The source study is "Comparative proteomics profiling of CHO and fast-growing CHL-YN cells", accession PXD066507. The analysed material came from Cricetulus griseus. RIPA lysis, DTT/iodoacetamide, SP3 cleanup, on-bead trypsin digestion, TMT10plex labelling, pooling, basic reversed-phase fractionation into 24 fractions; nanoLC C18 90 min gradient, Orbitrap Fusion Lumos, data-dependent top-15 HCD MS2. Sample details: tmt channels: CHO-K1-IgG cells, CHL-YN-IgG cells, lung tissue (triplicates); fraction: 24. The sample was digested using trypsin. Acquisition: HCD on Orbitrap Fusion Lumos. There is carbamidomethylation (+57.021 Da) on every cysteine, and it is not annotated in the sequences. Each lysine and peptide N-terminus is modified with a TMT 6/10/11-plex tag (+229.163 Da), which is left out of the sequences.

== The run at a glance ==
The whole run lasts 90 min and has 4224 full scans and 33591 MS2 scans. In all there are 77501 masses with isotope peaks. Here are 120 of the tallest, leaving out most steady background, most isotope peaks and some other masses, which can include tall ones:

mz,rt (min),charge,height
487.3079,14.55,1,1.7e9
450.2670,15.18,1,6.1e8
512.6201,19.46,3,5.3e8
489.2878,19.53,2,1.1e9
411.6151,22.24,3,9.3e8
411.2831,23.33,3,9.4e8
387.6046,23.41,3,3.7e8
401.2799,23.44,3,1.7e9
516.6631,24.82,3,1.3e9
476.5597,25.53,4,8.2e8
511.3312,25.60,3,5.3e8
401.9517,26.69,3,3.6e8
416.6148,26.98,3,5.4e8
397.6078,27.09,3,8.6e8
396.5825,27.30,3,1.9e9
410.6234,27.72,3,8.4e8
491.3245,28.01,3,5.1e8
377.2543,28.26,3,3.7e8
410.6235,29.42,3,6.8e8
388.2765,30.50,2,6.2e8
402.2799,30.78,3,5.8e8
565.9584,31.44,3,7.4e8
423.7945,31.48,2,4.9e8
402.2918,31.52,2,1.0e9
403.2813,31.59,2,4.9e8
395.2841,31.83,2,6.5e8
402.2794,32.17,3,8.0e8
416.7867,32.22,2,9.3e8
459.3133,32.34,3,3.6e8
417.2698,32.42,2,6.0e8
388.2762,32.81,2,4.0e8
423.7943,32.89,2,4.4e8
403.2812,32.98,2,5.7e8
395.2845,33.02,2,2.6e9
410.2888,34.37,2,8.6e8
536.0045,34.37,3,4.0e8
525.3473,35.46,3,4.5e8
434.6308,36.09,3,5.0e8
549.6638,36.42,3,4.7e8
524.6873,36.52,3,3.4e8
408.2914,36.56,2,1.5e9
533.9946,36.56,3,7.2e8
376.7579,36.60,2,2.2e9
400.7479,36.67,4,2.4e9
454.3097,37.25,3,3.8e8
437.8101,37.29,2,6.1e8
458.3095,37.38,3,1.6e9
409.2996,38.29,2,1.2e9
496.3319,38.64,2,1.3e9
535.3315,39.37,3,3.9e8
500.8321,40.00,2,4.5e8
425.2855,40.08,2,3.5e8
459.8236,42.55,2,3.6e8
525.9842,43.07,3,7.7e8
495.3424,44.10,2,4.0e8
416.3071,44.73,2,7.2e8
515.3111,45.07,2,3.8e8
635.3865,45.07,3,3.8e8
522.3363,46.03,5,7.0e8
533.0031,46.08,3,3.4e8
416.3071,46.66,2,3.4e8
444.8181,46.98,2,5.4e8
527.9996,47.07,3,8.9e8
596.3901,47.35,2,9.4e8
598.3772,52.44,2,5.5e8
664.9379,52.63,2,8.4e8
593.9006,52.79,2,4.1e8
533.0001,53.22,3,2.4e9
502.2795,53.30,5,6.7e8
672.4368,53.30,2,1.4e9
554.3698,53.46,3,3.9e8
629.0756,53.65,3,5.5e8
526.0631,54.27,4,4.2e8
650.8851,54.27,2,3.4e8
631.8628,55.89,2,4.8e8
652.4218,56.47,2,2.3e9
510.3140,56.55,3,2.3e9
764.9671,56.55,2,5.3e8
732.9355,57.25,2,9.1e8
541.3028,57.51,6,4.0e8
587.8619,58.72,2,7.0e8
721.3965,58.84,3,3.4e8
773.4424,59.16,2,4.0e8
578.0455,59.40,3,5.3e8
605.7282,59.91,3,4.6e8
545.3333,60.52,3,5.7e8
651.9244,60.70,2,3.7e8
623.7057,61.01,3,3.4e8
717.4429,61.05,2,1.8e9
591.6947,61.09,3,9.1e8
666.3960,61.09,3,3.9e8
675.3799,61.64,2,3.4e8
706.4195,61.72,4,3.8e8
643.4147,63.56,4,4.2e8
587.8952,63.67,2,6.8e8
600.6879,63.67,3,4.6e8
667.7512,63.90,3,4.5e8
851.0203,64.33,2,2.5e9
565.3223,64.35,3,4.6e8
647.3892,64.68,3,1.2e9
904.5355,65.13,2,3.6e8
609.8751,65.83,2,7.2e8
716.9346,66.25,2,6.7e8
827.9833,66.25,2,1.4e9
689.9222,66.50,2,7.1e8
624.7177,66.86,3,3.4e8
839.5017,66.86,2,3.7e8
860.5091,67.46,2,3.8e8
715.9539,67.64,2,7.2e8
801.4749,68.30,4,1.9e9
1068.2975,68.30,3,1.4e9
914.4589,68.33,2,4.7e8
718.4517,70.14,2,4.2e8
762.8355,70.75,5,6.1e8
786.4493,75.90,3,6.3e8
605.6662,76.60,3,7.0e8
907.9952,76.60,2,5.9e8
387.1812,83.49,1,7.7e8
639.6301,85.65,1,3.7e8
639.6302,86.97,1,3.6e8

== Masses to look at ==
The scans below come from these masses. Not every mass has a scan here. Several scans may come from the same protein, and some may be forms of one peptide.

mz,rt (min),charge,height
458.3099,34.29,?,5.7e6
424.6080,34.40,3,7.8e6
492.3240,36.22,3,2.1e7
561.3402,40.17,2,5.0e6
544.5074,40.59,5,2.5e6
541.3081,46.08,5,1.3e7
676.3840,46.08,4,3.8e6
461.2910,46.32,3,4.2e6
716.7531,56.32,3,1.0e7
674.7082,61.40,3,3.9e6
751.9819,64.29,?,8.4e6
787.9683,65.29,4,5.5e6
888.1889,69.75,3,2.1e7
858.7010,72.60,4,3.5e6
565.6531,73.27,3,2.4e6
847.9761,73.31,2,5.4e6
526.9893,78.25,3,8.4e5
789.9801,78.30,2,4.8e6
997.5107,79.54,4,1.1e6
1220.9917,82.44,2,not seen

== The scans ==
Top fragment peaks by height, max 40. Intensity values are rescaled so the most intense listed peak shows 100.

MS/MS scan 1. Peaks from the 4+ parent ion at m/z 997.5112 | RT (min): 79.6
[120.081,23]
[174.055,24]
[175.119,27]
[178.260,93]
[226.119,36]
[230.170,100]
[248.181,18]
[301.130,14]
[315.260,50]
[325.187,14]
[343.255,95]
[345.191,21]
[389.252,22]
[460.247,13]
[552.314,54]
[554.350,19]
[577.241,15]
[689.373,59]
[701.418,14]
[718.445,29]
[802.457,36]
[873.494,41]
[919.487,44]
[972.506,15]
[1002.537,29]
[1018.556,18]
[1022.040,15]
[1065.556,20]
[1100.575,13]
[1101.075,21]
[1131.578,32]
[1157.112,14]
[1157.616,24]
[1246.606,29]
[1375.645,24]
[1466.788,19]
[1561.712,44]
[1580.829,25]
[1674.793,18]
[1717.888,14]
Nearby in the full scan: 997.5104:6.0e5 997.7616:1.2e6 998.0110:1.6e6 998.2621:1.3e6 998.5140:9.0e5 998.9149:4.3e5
Explained peaks: cleaved tag = 230.170, b1 = 343.255, y5 = 689.373, y4 = 552.314, a1 = 315.260, y13 = 1561.712, b5 = 919.487, y7 = 873.494, y6 = 802.457, internal-PQ = 226.119, y9 = 1131.578, y8 = 1002.537, y10 = 1246.606, y1 = 175.119, b11 = 1580.829, y11 = 1375.645, b18^2 M+1 = 1157.616, Imm-F = 120.081, y3 = 389.252, y5^2 = 345.191, b17^2 M+1 = 1101.075, b3 = 554.350, b10 = 1466.788, b6 = 1018.556, y14 = 1674.793, internal-PNFW(diox) = 577.241, b12 = 1717.888, internal-PQV = 325.187, b4 = 701.418, b18^2 = 1157.112, internal-HY = 301.130, b17^2 = 1100.575
Likeliest peptide: IPNFW(diox)VTTFVNHPQVSALLGEEDEEALHYLTR (confidence 0.90)
From: Protein SET (Set, A0A3L7HDL6)

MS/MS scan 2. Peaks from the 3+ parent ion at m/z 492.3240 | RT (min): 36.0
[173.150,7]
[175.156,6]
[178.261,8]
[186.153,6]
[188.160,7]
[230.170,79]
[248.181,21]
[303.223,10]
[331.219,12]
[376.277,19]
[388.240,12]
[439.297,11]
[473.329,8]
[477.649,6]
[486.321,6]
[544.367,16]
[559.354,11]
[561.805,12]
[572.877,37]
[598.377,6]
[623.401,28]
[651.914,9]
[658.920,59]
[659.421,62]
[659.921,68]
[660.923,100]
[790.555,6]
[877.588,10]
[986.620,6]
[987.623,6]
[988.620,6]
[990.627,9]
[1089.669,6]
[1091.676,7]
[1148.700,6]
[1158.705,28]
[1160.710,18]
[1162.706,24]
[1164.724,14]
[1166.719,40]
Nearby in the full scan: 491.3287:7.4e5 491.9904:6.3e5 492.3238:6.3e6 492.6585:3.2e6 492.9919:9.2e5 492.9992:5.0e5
Explained peaks: cleaved tag = 230.170, y7^2 = 572.877, y1 = 376.277, y6^2 = 544.367, b2 = 388.240, b1 = 331.219, y4^2 = 439.297, y4 = 877.588, a1 = 303.223, b4 = 598.377, y3 = 790.555, precursor-H2O^3 = 486.321
Likeliest peptide: TGPLSGKK (confidence 0.99)
From: Probable ATP-dependent RNA helicase DDX5 (Ddx5, G3HCT4)

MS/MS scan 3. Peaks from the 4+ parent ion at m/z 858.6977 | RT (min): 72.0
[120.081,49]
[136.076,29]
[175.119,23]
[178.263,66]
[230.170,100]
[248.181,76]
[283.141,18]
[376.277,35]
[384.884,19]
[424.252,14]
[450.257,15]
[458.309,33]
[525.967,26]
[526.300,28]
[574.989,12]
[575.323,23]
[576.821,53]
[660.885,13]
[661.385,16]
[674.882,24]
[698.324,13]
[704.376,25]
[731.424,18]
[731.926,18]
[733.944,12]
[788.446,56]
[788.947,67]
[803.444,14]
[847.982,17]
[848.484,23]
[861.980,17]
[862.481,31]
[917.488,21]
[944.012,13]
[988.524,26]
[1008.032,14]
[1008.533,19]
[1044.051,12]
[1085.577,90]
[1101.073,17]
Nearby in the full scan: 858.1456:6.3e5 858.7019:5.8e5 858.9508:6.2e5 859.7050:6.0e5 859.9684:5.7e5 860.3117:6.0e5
Explained peaks: cleaved tag = 230.170, y10 = 1085.577, b10^2 M+1 = 788.947, b10^2 = 788.446, b6^2 = 576.821, Imm-F = 120.081, y4 = 458.309, b11^2 M+1 = 862.481, Imm-Y = 136.076, b10^3 M+1 = 526.300, b10^3 = 525.967, y9 = 988.524, y6 = 704.376, b8^2 = 674.882, y1 = 175.119, b11^3 M+1 = 575.323, y8 = 917.488, b13^2 M+1 = 1008.533, b6^3 = 384.884, b9^2 M+1 = 731.926, b9^2 = 731.424, internal-PAN = 283.141, b11^2 = 861.980, b8^3 = 450.257, b2 = 424.252, y7 = 803.444, b13^2 = 1008.032, b4 = 698.324, b11^3 = 574.989
Likeliest peptide: GHNCPKPVLNFYEANFPANVMDVIAR (confidence 0.99)
From: Probable ATP-dependent RNA helicase DDX5 (Ddx5, G3HCT4)

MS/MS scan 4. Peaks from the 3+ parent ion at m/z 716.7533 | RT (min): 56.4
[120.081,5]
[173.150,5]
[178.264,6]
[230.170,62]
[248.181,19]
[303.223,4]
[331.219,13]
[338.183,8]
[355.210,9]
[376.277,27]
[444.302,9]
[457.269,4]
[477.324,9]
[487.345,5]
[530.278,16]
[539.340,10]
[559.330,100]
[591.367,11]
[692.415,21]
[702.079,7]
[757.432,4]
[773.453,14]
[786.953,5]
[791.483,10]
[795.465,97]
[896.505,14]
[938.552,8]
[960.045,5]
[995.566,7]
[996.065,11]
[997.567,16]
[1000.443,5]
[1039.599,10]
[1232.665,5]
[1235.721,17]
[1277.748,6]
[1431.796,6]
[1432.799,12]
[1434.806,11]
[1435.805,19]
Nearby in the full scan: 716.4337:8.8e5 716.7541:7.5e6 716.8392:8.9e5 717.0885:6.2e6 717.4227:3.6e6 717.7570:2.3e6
Explained peaks: b3 = 559.330, y12^2 = 795.465, cleaved tag = 230.170, y1 = 376.277, y4 = 692.415, y9 = 1235.721, b6-NH3 = 896.505, b1 = 331.219, y3 = 591.367, y5 = 791.483, y7 = 1039.599, internal-PTR = 355.210, y2 = 477.324, b2 = 444.302, y6 = 938.552, Imm-F = 120.081, y12-NH3^2 = 786.953, a1 = 303.223, b6^2 = 457.269, b5 = 757.432
Likeliest peptide: TLDPTRPVTFVTNTK (confidence 0.99)
From: Beta-glucuronidase (Gusb, A0A9J7G0H5)

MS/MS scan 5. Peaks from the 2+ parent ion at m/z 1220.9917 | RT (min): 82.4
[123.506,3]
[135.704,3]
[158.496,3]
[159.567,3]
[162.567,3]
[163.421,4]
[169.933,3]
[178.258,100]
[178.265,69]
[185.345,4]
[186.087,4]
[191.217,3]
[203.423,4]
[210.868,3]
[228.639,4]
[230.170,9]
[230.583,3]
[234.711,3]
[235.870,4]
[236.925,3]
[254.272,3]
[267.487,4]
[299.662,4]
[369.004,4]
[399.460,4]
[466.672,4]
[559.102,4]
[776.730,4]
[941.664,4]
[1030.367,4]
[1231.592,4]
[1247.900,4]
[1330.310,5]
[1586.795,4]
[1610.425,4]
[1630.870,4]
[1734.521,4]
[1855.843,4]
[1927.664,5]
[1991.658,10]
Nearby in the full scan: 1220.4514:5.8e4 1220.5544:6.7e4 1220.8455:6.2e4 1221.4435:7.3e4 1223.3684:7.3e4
Explained peaks: nothing assigned
Likeliest peptide: none found

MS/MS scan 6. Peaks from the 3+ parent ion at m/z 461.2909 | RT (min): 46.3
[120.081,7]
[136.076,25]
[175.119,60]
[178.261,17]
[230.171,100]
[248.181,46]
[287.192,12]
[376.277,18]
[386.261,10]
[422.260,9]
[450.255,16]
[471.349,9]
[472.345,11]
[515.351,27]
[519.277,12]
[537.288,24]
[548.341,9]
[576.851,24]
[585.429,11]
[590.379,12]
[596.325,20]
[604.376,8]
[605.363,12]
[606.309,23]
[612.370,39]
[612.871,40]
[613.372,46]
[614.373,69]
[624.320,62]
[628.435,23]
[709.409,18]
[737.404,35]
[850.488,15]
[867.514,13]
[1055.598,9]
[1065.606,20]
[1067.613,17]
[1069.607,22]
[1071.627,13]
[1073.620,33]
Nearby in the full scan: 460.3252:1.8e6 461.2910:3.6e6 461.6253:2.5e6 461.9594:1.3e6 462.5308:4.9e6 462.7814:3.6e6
Explained peaks: cleaved tag = 230.171, b4 = 624.320, y1 = 175.119, b5 = 737.404, y2-NH3 = 515.351, Imm-Y = 136.076, b3 = 537.288, y3-NH3 = 628.435, b4-H2O = 606.309, a4 = 596.325, a5 = 709.409, b2 = 450.255, b6 = 850.488, b1 = 287.192, b3-H2O = 519.277, a2 = 422.260, y7^2 = 548.341, b7^2 = 604.376
Likeliest peptide: GYSSLLKR (confidence 0.99)
From: Probable ATP-dependent RNA helicase DDX5 (Ddx5, G3HCT4)

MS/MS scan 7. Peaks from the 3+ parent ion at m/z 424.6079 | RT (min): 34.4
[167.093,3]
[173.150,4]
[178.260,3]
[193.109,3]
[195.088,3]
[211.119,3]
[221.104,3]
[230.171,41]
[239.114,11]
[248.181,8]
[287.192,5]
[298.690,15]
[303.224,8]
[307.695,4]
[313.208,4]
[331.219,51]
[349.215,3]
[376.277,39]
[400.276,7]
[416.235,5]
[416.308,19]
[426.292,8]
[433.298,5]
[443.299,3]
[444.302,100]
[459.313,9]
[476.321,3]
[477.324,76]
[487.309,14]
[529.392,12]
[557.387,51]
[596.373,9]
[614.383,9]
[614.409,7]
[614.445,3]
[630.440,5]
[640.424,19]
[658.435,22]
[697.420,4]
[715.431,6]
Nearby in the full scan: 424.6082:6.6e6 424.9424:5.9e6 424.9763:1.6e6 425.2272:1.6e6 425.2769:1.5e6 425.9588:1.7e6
Explained peaks: b2 = 444.302, y2 = 477.324, b1 = 331.219, b3 = 557.387, cleaved tag = 230.171, y1 = 376.277, b4 = 658.435, b4-H2O = 640.424, a2 = 416.308, y3-H2O^2 = 298.690, a3 = 529.392, internal-TH = 239.114, y3 = 614.383, y3-H2O = 596.373, y2-H2O = 459.313, a1 = 303.224, b2-H2O = 426.292, y4 = 715.431, a4 = 630.440, y3^2 = 307.695, y4-H2O = 697.420, internal-TH-H2O = 221.104, y4-H2O^2 = 349.215, internal-TH-CO = 211.119
Likeliest peptide: TLITHTK (confidence 0.99)
From: Beta-glucuronidase (Gusb, A0A9J7G0H5)

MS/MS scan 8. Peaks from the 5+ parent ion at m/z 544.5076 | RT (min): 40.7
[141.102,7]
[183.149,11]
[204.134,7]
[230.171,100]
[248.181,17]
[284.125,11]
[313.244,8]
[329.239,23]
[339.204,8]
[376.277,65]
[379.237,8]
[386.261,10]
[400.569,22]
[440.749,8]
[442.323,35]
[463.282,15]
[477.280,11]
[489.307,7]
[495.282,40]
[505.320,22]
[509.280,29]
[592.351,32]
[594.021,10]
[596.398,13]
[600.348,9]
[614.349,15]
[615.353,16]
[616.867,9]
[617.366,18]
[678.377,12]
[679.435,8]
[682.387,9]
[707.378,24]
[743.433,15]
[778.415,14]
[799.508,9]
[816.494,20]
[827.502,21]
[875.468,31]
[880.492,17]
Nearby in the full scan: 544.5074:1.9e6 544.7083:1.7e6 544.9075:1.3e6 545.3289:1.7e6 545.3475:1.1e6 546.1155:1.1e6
Explained peaks: cleaved tag = 230.171, y1 = 376.277, b2 = 442.323, y3 = 592.351, y6 = 875.468, b7^2 = 509.280, y4 = 707.378, b1 = 329.239, y2 = 505.320, internal-PIQMK = 827.502, b6-CH4SO = 816.494, internal-QMK = 617.366, b6 = 880.492, b12^3 = 615.353, b9^2 = 614.349, b5 = 743.433, y5 = 778.415, b4 = 596.398, b10^2 = 678.377, internal-PAD = 284.125, y7^2 = 616.867, y8^2 = 682.387, b5-CH4SO = 679.435, internal-PIQ = 339.204, b6^2 = 440.749, internal-MK = 489.307
Likeliest peptide: VLPGM(ox)HHPIQMKPADSEK (confidence 0.99)
From: CUG-BP-and ETR-3-like factor 1 (Celf1, G3GYL0)

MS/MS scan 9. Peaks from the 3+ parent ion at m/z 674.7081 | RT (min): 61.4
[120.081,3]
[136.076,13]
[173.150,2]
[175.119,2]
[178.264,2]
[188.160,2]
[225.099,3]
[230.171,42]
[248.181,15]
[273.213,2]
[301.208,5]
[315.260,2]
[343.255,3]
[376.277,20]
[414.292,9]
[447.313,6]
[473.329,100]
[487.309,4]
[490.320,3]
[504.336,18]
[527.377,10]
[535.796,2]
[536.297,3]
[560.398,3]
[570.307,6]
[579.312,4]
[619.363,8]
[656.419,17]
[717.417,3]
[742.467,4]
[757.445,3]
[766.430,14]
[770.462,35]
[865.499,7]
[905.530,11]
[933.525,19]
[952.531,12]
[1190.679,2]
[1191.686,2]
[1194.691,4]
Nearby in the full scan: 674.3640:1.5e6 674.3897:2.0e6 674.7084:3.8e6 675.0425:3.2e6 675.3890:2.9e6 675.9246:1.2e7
Explained peaks: cleaved tag = 230.171, b5 = 770.462, y1 = 376.277, b6 = 933.525, y2 = 504.336, b4 = 656.419, y4 = 766.430, Imm-Y = 136.076, y6 = 952.531, a6 = 905.530, b3 = 527.377, b2 = 414.292, y3 = 619.363, y5 = 865.499, b8-H2O^2 = 570.307, b1 = 301.208, a5 = 742.467, b8^2 = 579.312, y2-NH3 = 487.309, Imm-F = 120.081, y7-H2O^2 = 536.297, internal-HS = 225.099, b7^2 = 535.796, a1 = 273.213
Likeliest peptide: ALLENYHSVFDQK (confidence 0.99)
From: Beta-glucuronidase (Gusb, A0A9J7G0H5)

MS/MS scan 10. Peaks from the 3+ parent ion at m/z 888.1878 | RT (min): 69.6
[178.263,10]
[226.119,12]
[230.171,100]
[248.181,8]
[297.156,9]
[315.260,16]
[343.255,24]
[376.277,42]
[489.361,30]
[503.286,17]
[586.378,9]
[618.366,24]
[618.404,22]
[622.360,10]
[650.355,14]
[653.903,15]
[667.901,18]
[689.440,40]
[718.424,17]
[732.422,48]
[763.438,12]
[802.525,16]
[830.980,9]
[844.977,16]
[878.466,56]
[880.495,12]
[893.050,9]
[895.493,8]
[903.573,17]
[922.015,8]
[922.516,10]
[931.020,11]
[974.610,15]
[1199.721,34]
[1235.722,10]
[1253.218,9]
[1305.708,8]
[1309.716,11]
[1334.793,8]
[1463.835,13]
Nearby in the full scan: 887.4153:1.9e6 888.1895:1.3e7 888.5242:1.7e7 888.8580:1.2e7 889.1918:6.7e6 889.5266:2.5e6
Explained peaks: cleaved tag = 230.171, b5 = 878.466, b8^2 = 732.422, y1 = 376.277, y4 = 689.440, y9 = 1199.721, y2 = 489.361, b6^2 = 618.366, b1 = 343.255, y3 = 618.404, b7^2 = 667.901, y6 = 903.573, b2 = 503.286, a1 = 315.260, b10^2 = 844.977, y5 = 802.525, y7 = 974.610, b3 = 650.355, b8 = 1463.835, b4 = 763.438, b11^2 = 880.495, internal-PQ = 226.119, b12^2 = 931.020, b12-H2O^2 M+1 = 922.516, b6 = 1235.722, a3 = 622.360, y12^2 = 893.050, internal-PQA = 297.156, internal-LDK = 586.378, b12-H2O^2 = 922.015, b7 = 1334.793
Likeliest peptide: LCFLDKVEPQATIAEIK (confidence 0.99)
From: Very-long-chain enoyl-CoA reductase (Tecr, A0A8C2MCF6)

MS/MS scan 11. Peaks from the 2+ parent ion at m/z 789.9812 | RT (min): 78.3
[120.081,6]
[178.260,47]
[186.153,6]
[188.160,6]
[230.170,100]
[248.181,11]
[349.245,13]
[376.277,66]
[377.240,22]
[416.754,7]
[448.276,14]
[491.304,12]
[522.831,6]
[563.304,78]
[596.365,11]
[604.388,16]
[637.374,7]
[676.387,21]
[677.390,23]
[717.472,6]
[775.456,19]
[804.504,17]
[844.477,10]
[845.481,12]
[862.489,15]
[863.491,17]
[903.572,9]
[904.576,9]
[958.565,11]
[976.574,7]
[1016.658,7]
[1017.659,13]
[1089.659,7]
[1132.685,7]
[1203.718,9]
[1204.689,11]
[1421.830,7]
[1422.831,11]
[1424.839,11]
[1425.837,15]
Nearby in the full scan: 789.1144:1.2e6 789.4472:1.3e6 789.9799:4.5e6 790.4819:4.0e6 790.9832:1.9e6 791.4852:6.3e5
Explained peaks: cleaved tag = 230.170, b3 = 563.304, y1 = 376.277, b1 = 377.240, b4 = 676.387, b5 = 775.456, y5 = 804.504, y3 = 604.388, b6 = 862.489, b2 = 448.276, a1 = 349.245, y2 = 491.304, b6-H2O = 844.477, y6 M+1 = 904.576, y6 = 903.572, y7 = 1016.658, y4 = 717.472, Imm-F = 120.081
Likeliest peptide: FADIVSILDK (confidence 0.99)
From: Ephrin type-A receptor 2 (Epha2, A0A9J7FB39)

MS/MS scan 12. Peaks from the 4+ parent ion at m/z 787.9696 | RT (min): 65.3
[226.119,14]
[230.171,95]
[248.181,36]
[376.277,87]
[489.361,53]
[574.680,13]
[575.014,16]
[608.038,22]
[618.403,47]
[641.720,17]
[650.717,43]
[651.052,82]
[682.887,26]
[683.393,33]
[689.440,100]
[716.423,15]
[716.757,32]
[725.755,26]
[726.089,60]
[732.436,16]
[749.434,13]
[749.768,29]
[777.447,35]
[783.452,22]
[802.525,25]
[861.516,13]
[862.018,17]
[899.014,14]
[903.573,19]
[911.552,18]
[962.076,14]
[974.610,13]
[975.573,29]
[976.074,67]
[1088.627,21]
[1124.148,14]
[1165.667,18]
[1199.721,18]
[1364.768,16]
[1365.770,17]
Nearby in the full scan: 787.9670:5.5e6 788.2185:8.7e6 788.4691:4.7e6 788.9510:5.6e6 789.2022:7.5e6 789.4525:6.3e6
Against scan 10, the neutral mass is about 486.31 Da heavier. The peaks in common include that scan's y1, y2, y3, y4, y5, y6, y7 and y9. Shifted by that mass, divided by the ion's charge: scan 10's b5 to 1364.768 (b7 here), b6^2 to 861.516 (b8^2 here), b8^2 to 975.573 (b10^2 here).
Explained peaks: y4 = 689.440, cleaved tag = 230.171, y1 = 376.277, b10^3 M+1 = 651.052, b10^2 M+1 = 976.074, b12^3 M+1 = 726.089, y2 = 489.361, y3 = 618.403, b10^3 = 650.717, b7^2 M+1 = 683.393, b13^3 M+1 = 749.768, b10^2 = 975.573, b12^3 = 725.755, b7^2 = 682.887, y5 = 802.525, y6 = 903.573, y9 = 1199.721, b14-NH3^2 = 1165.667, b7 M+1 = 1365.770, b8^2 M+1 = 862.018, b7 = 1364.768, b8^3 M+1 = 575.014, internal-PQ = 226.119, b8^2 = 861.516, b13^3 = 749.434, y7 = 974.610, b8^3 = 574.680
Likeliest peptide: EKLCFLDKVEPQATIAEIK (confidence 0.99)
From: Very-long-chain enoyl-CoA reductase (Tecr, A0A8C2MCF6)

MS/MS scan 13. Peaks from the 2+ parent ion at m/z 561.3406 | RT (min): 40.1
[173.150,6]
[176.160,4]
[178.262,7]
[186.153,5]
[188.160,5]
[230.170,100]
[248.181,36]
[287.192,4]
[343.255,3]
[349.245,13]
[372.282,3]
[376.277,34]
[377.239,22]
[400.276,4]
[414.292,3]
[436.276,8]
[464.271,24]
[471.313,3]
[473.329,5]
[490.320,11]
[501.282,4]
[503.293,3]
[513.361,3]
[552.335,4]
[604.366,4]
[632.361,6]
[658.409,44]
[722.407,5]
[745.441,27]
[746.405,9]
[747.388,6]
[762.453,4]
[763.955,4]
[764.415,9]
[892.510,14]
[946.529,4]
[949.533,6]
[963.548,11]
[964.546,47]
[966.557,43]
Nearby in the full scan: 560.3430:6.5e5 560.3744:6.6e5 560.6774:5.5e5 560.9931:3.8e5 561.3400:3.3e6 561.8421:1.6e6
Explained peaks: cleaved tag = 230.170, y1 = 376.277, b6 = 746.405, y5 = 722.407, b1 = 287.192, precursor-H2O^2 = 552.335, b2 = 400.276, b3 = 471.313, a2 = 372.282
Likeliest peptide: GIASGMK (confidence 0.90)
From: Ephrin type-A receptor 2 (Epha2, A0A9J7FB39)

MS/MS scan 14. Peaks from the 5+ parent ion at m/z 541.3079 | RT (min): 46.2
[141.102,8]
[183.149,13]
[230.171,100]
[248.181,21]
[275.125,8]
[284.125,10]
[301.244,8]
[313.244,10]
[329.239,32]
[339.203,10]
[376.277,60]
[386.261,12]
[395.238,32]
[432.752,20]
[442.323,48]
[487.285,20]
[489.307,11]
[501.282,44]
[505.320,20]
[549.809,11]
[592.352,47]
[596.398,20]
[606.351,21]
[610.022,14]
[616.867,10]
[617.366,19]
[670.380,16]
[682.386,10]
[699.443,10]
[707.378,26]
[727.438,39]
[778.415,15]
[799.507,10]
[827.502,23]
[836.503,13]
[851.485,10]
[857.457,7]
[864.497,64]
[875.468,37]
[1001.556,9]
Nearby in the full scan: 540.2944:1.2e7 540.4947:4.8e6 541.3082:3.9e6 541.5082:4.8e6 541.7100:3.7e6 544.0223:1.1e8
Relative to scan 8, the neutral mass is about 16.00 Da lighter. Recurring here: scan 8's y1, y2, y3, y4, y5, y6, y7^2 and y8^2. Shifted by that mass, divided by the ion's charge: that scan's b5 to 727.438, b6 to 864.497, b6^2 to 432.752, b7^2 to 501.282, b9^2 to 606.351.
Explained peaks: cleaved tag = 230.171, b6 = 864.497, y1 = 376.277, b2 = 442.323, y3 = 592.352, b7^2 = 501.282, b5 = 727.438, y6 = 875.468, b1 = 329.239, y4 = 707.378, internal-PIQMK = 827.502, b9^2 = 606.351, b4 = 596.398, y2 = 505.320, b6^2 = 432.752, internal-QMK = 617.366, b10^2 = 670.380, y5 = 778.415, b12^3 = 610.022, a6 = 836.503, internal-MK = 489.307, b8^2 = 549.809, y8^2 = 682.386, a5 = 699.443, internal-PAD = 284.125, y7^2 = 616.867, y11^2 = 851.485, internal-PIQ = 339.203, b7 = 1001.556, a1 = 301.244, internal-HH = 275.125, y6-H2O = 857.457
Likeliest peptide: VLPGMHHPIQMKPADSEK (confidence 0.99)
From: CUG-BP-and ETR-3-like factor 1 (Celf1, G3GYL0)

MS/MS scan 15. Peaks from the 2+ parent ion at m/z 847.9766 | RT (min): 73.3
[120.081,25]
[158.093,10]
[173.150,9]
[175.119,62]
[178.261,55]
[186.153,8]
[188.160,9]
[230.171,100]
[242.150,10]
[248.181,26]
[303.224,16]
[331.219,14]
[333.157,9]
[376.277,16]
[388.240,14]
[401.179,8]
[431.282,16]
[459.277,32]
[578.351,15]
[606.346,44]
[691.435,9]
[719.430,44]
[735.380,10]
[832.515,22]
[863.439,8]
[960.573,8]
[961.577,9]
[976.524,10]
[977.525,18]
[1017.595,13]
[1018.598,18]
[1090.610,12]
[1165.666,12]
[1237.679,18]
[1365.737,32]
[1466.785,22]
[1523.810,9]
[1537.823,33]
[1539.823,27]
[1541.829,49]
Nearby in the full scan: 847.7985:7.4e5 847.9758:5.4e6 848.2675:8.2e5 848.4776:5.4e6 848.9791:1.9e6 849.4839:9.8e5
Explained peaks: cleaved tag = 230.171, y1 = 175.119, b5 = 719.430, b4 = 606.346, b3 = 459.277, Imm-F = 120.081, b6 = 832.515, a3 = 431.282, a1 = 303.224, a4 = 578.351, b1 = 331.219, b2 = 388.240, b8 = 1017.595, y8 = 976.524, y1-NH3 = 158.093, y6 = 735.380, internal-LQ = 242.150, b7 M+1 = 961.577, a5 = 691.435, internal-QGF = 333.157, y7 = 863.439, b7 = 960.573, y3-NH3 = 401.179
Likeliest peptide: TGAFLLQGFIQDR (confidence 0.99)
From: Apoptosis regulator BAX (H671_6g15970, A0A061HYX3)

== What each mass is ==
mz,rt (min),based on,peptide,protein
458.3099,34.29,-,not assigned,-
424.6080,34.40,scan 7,TLITHTK,Gusb
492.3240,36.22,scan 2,TGPLSGKK,Ddx5
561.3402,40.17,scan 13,GIASGMK,Epha2
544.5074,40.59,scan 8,VLPGM(ox)HHPIQMKPADSEK,Celf1
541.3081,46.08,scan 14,VLPGMHHPIQMKPADSEK,Celf1
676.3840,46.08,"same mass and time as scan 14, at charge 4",VLPGMHHPIQMKPADSEK,Celf1
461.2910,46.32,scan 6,GYSSLLKR,Ddx5
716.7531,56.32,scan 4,TLDPTRPVTFVTNTK,Gusb
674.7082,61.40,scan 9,ALLENYHSVFDQK,Gusb
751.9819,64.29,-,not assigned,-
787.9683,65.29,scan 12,EKLCFLDKVEPQATIAEIK,Tecr
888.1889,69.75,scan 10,LCFLDKVEPQATIAEIK,Tecr
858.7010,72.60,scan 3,GHNCPKPVLNFYEANFPANVMDVIAR,Ddx5
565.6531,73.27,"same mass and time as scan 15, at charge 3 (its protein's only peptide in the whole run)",TGAFLLQGFIQDR,Apoptosis regulator BAX (A0A061HYX3) (rests on one peptide)
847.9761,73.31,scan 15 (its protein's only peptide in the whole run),TGAFLLQGFIQDR,Apoptosis regulator BAX (A0A061HYX3) (rests on one peptide)
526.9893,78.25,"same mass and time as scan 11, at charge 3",FADIVSILDK,Epha2
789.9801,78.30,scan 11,FADIVSILDK,Epha2
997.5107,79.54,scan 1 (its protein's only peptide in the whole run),IPNFW(diox)VTTFVNHPQVSALLGEEDEEALHYLTR,Set (rests on one peptide)
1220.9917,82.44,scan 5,not assigned,-

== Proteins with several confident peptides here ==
- Scans 2, 3 and 6: 3 peptides of Probable ATP-dependent RNA helicase DDX5 (Ddx5, G3HCT4). These scans cover residues 26-33, 86-111 and 517-524 of its 615 residues.
- Scans 4, 7 and 9: 3 peptides of Beta-glucuronidase (Gusb, A0A9J7G0H5). These scans cover residues 489-510 and 588-600 of its 676 residues.
- Scans 10 and 12: 2 peptides of Very-long-chain enoyl-CoA reductase (Tecr, A0A8C2MCF6). These scans cover residues 15-33 of its 308 residues.
- Scans 11 and 13: 2 peptides of Ephrin type-A receptor 2 (Epha2, A0A9J7FB39). These scans cover residues 723-729 and 865-874 of its 977 residues.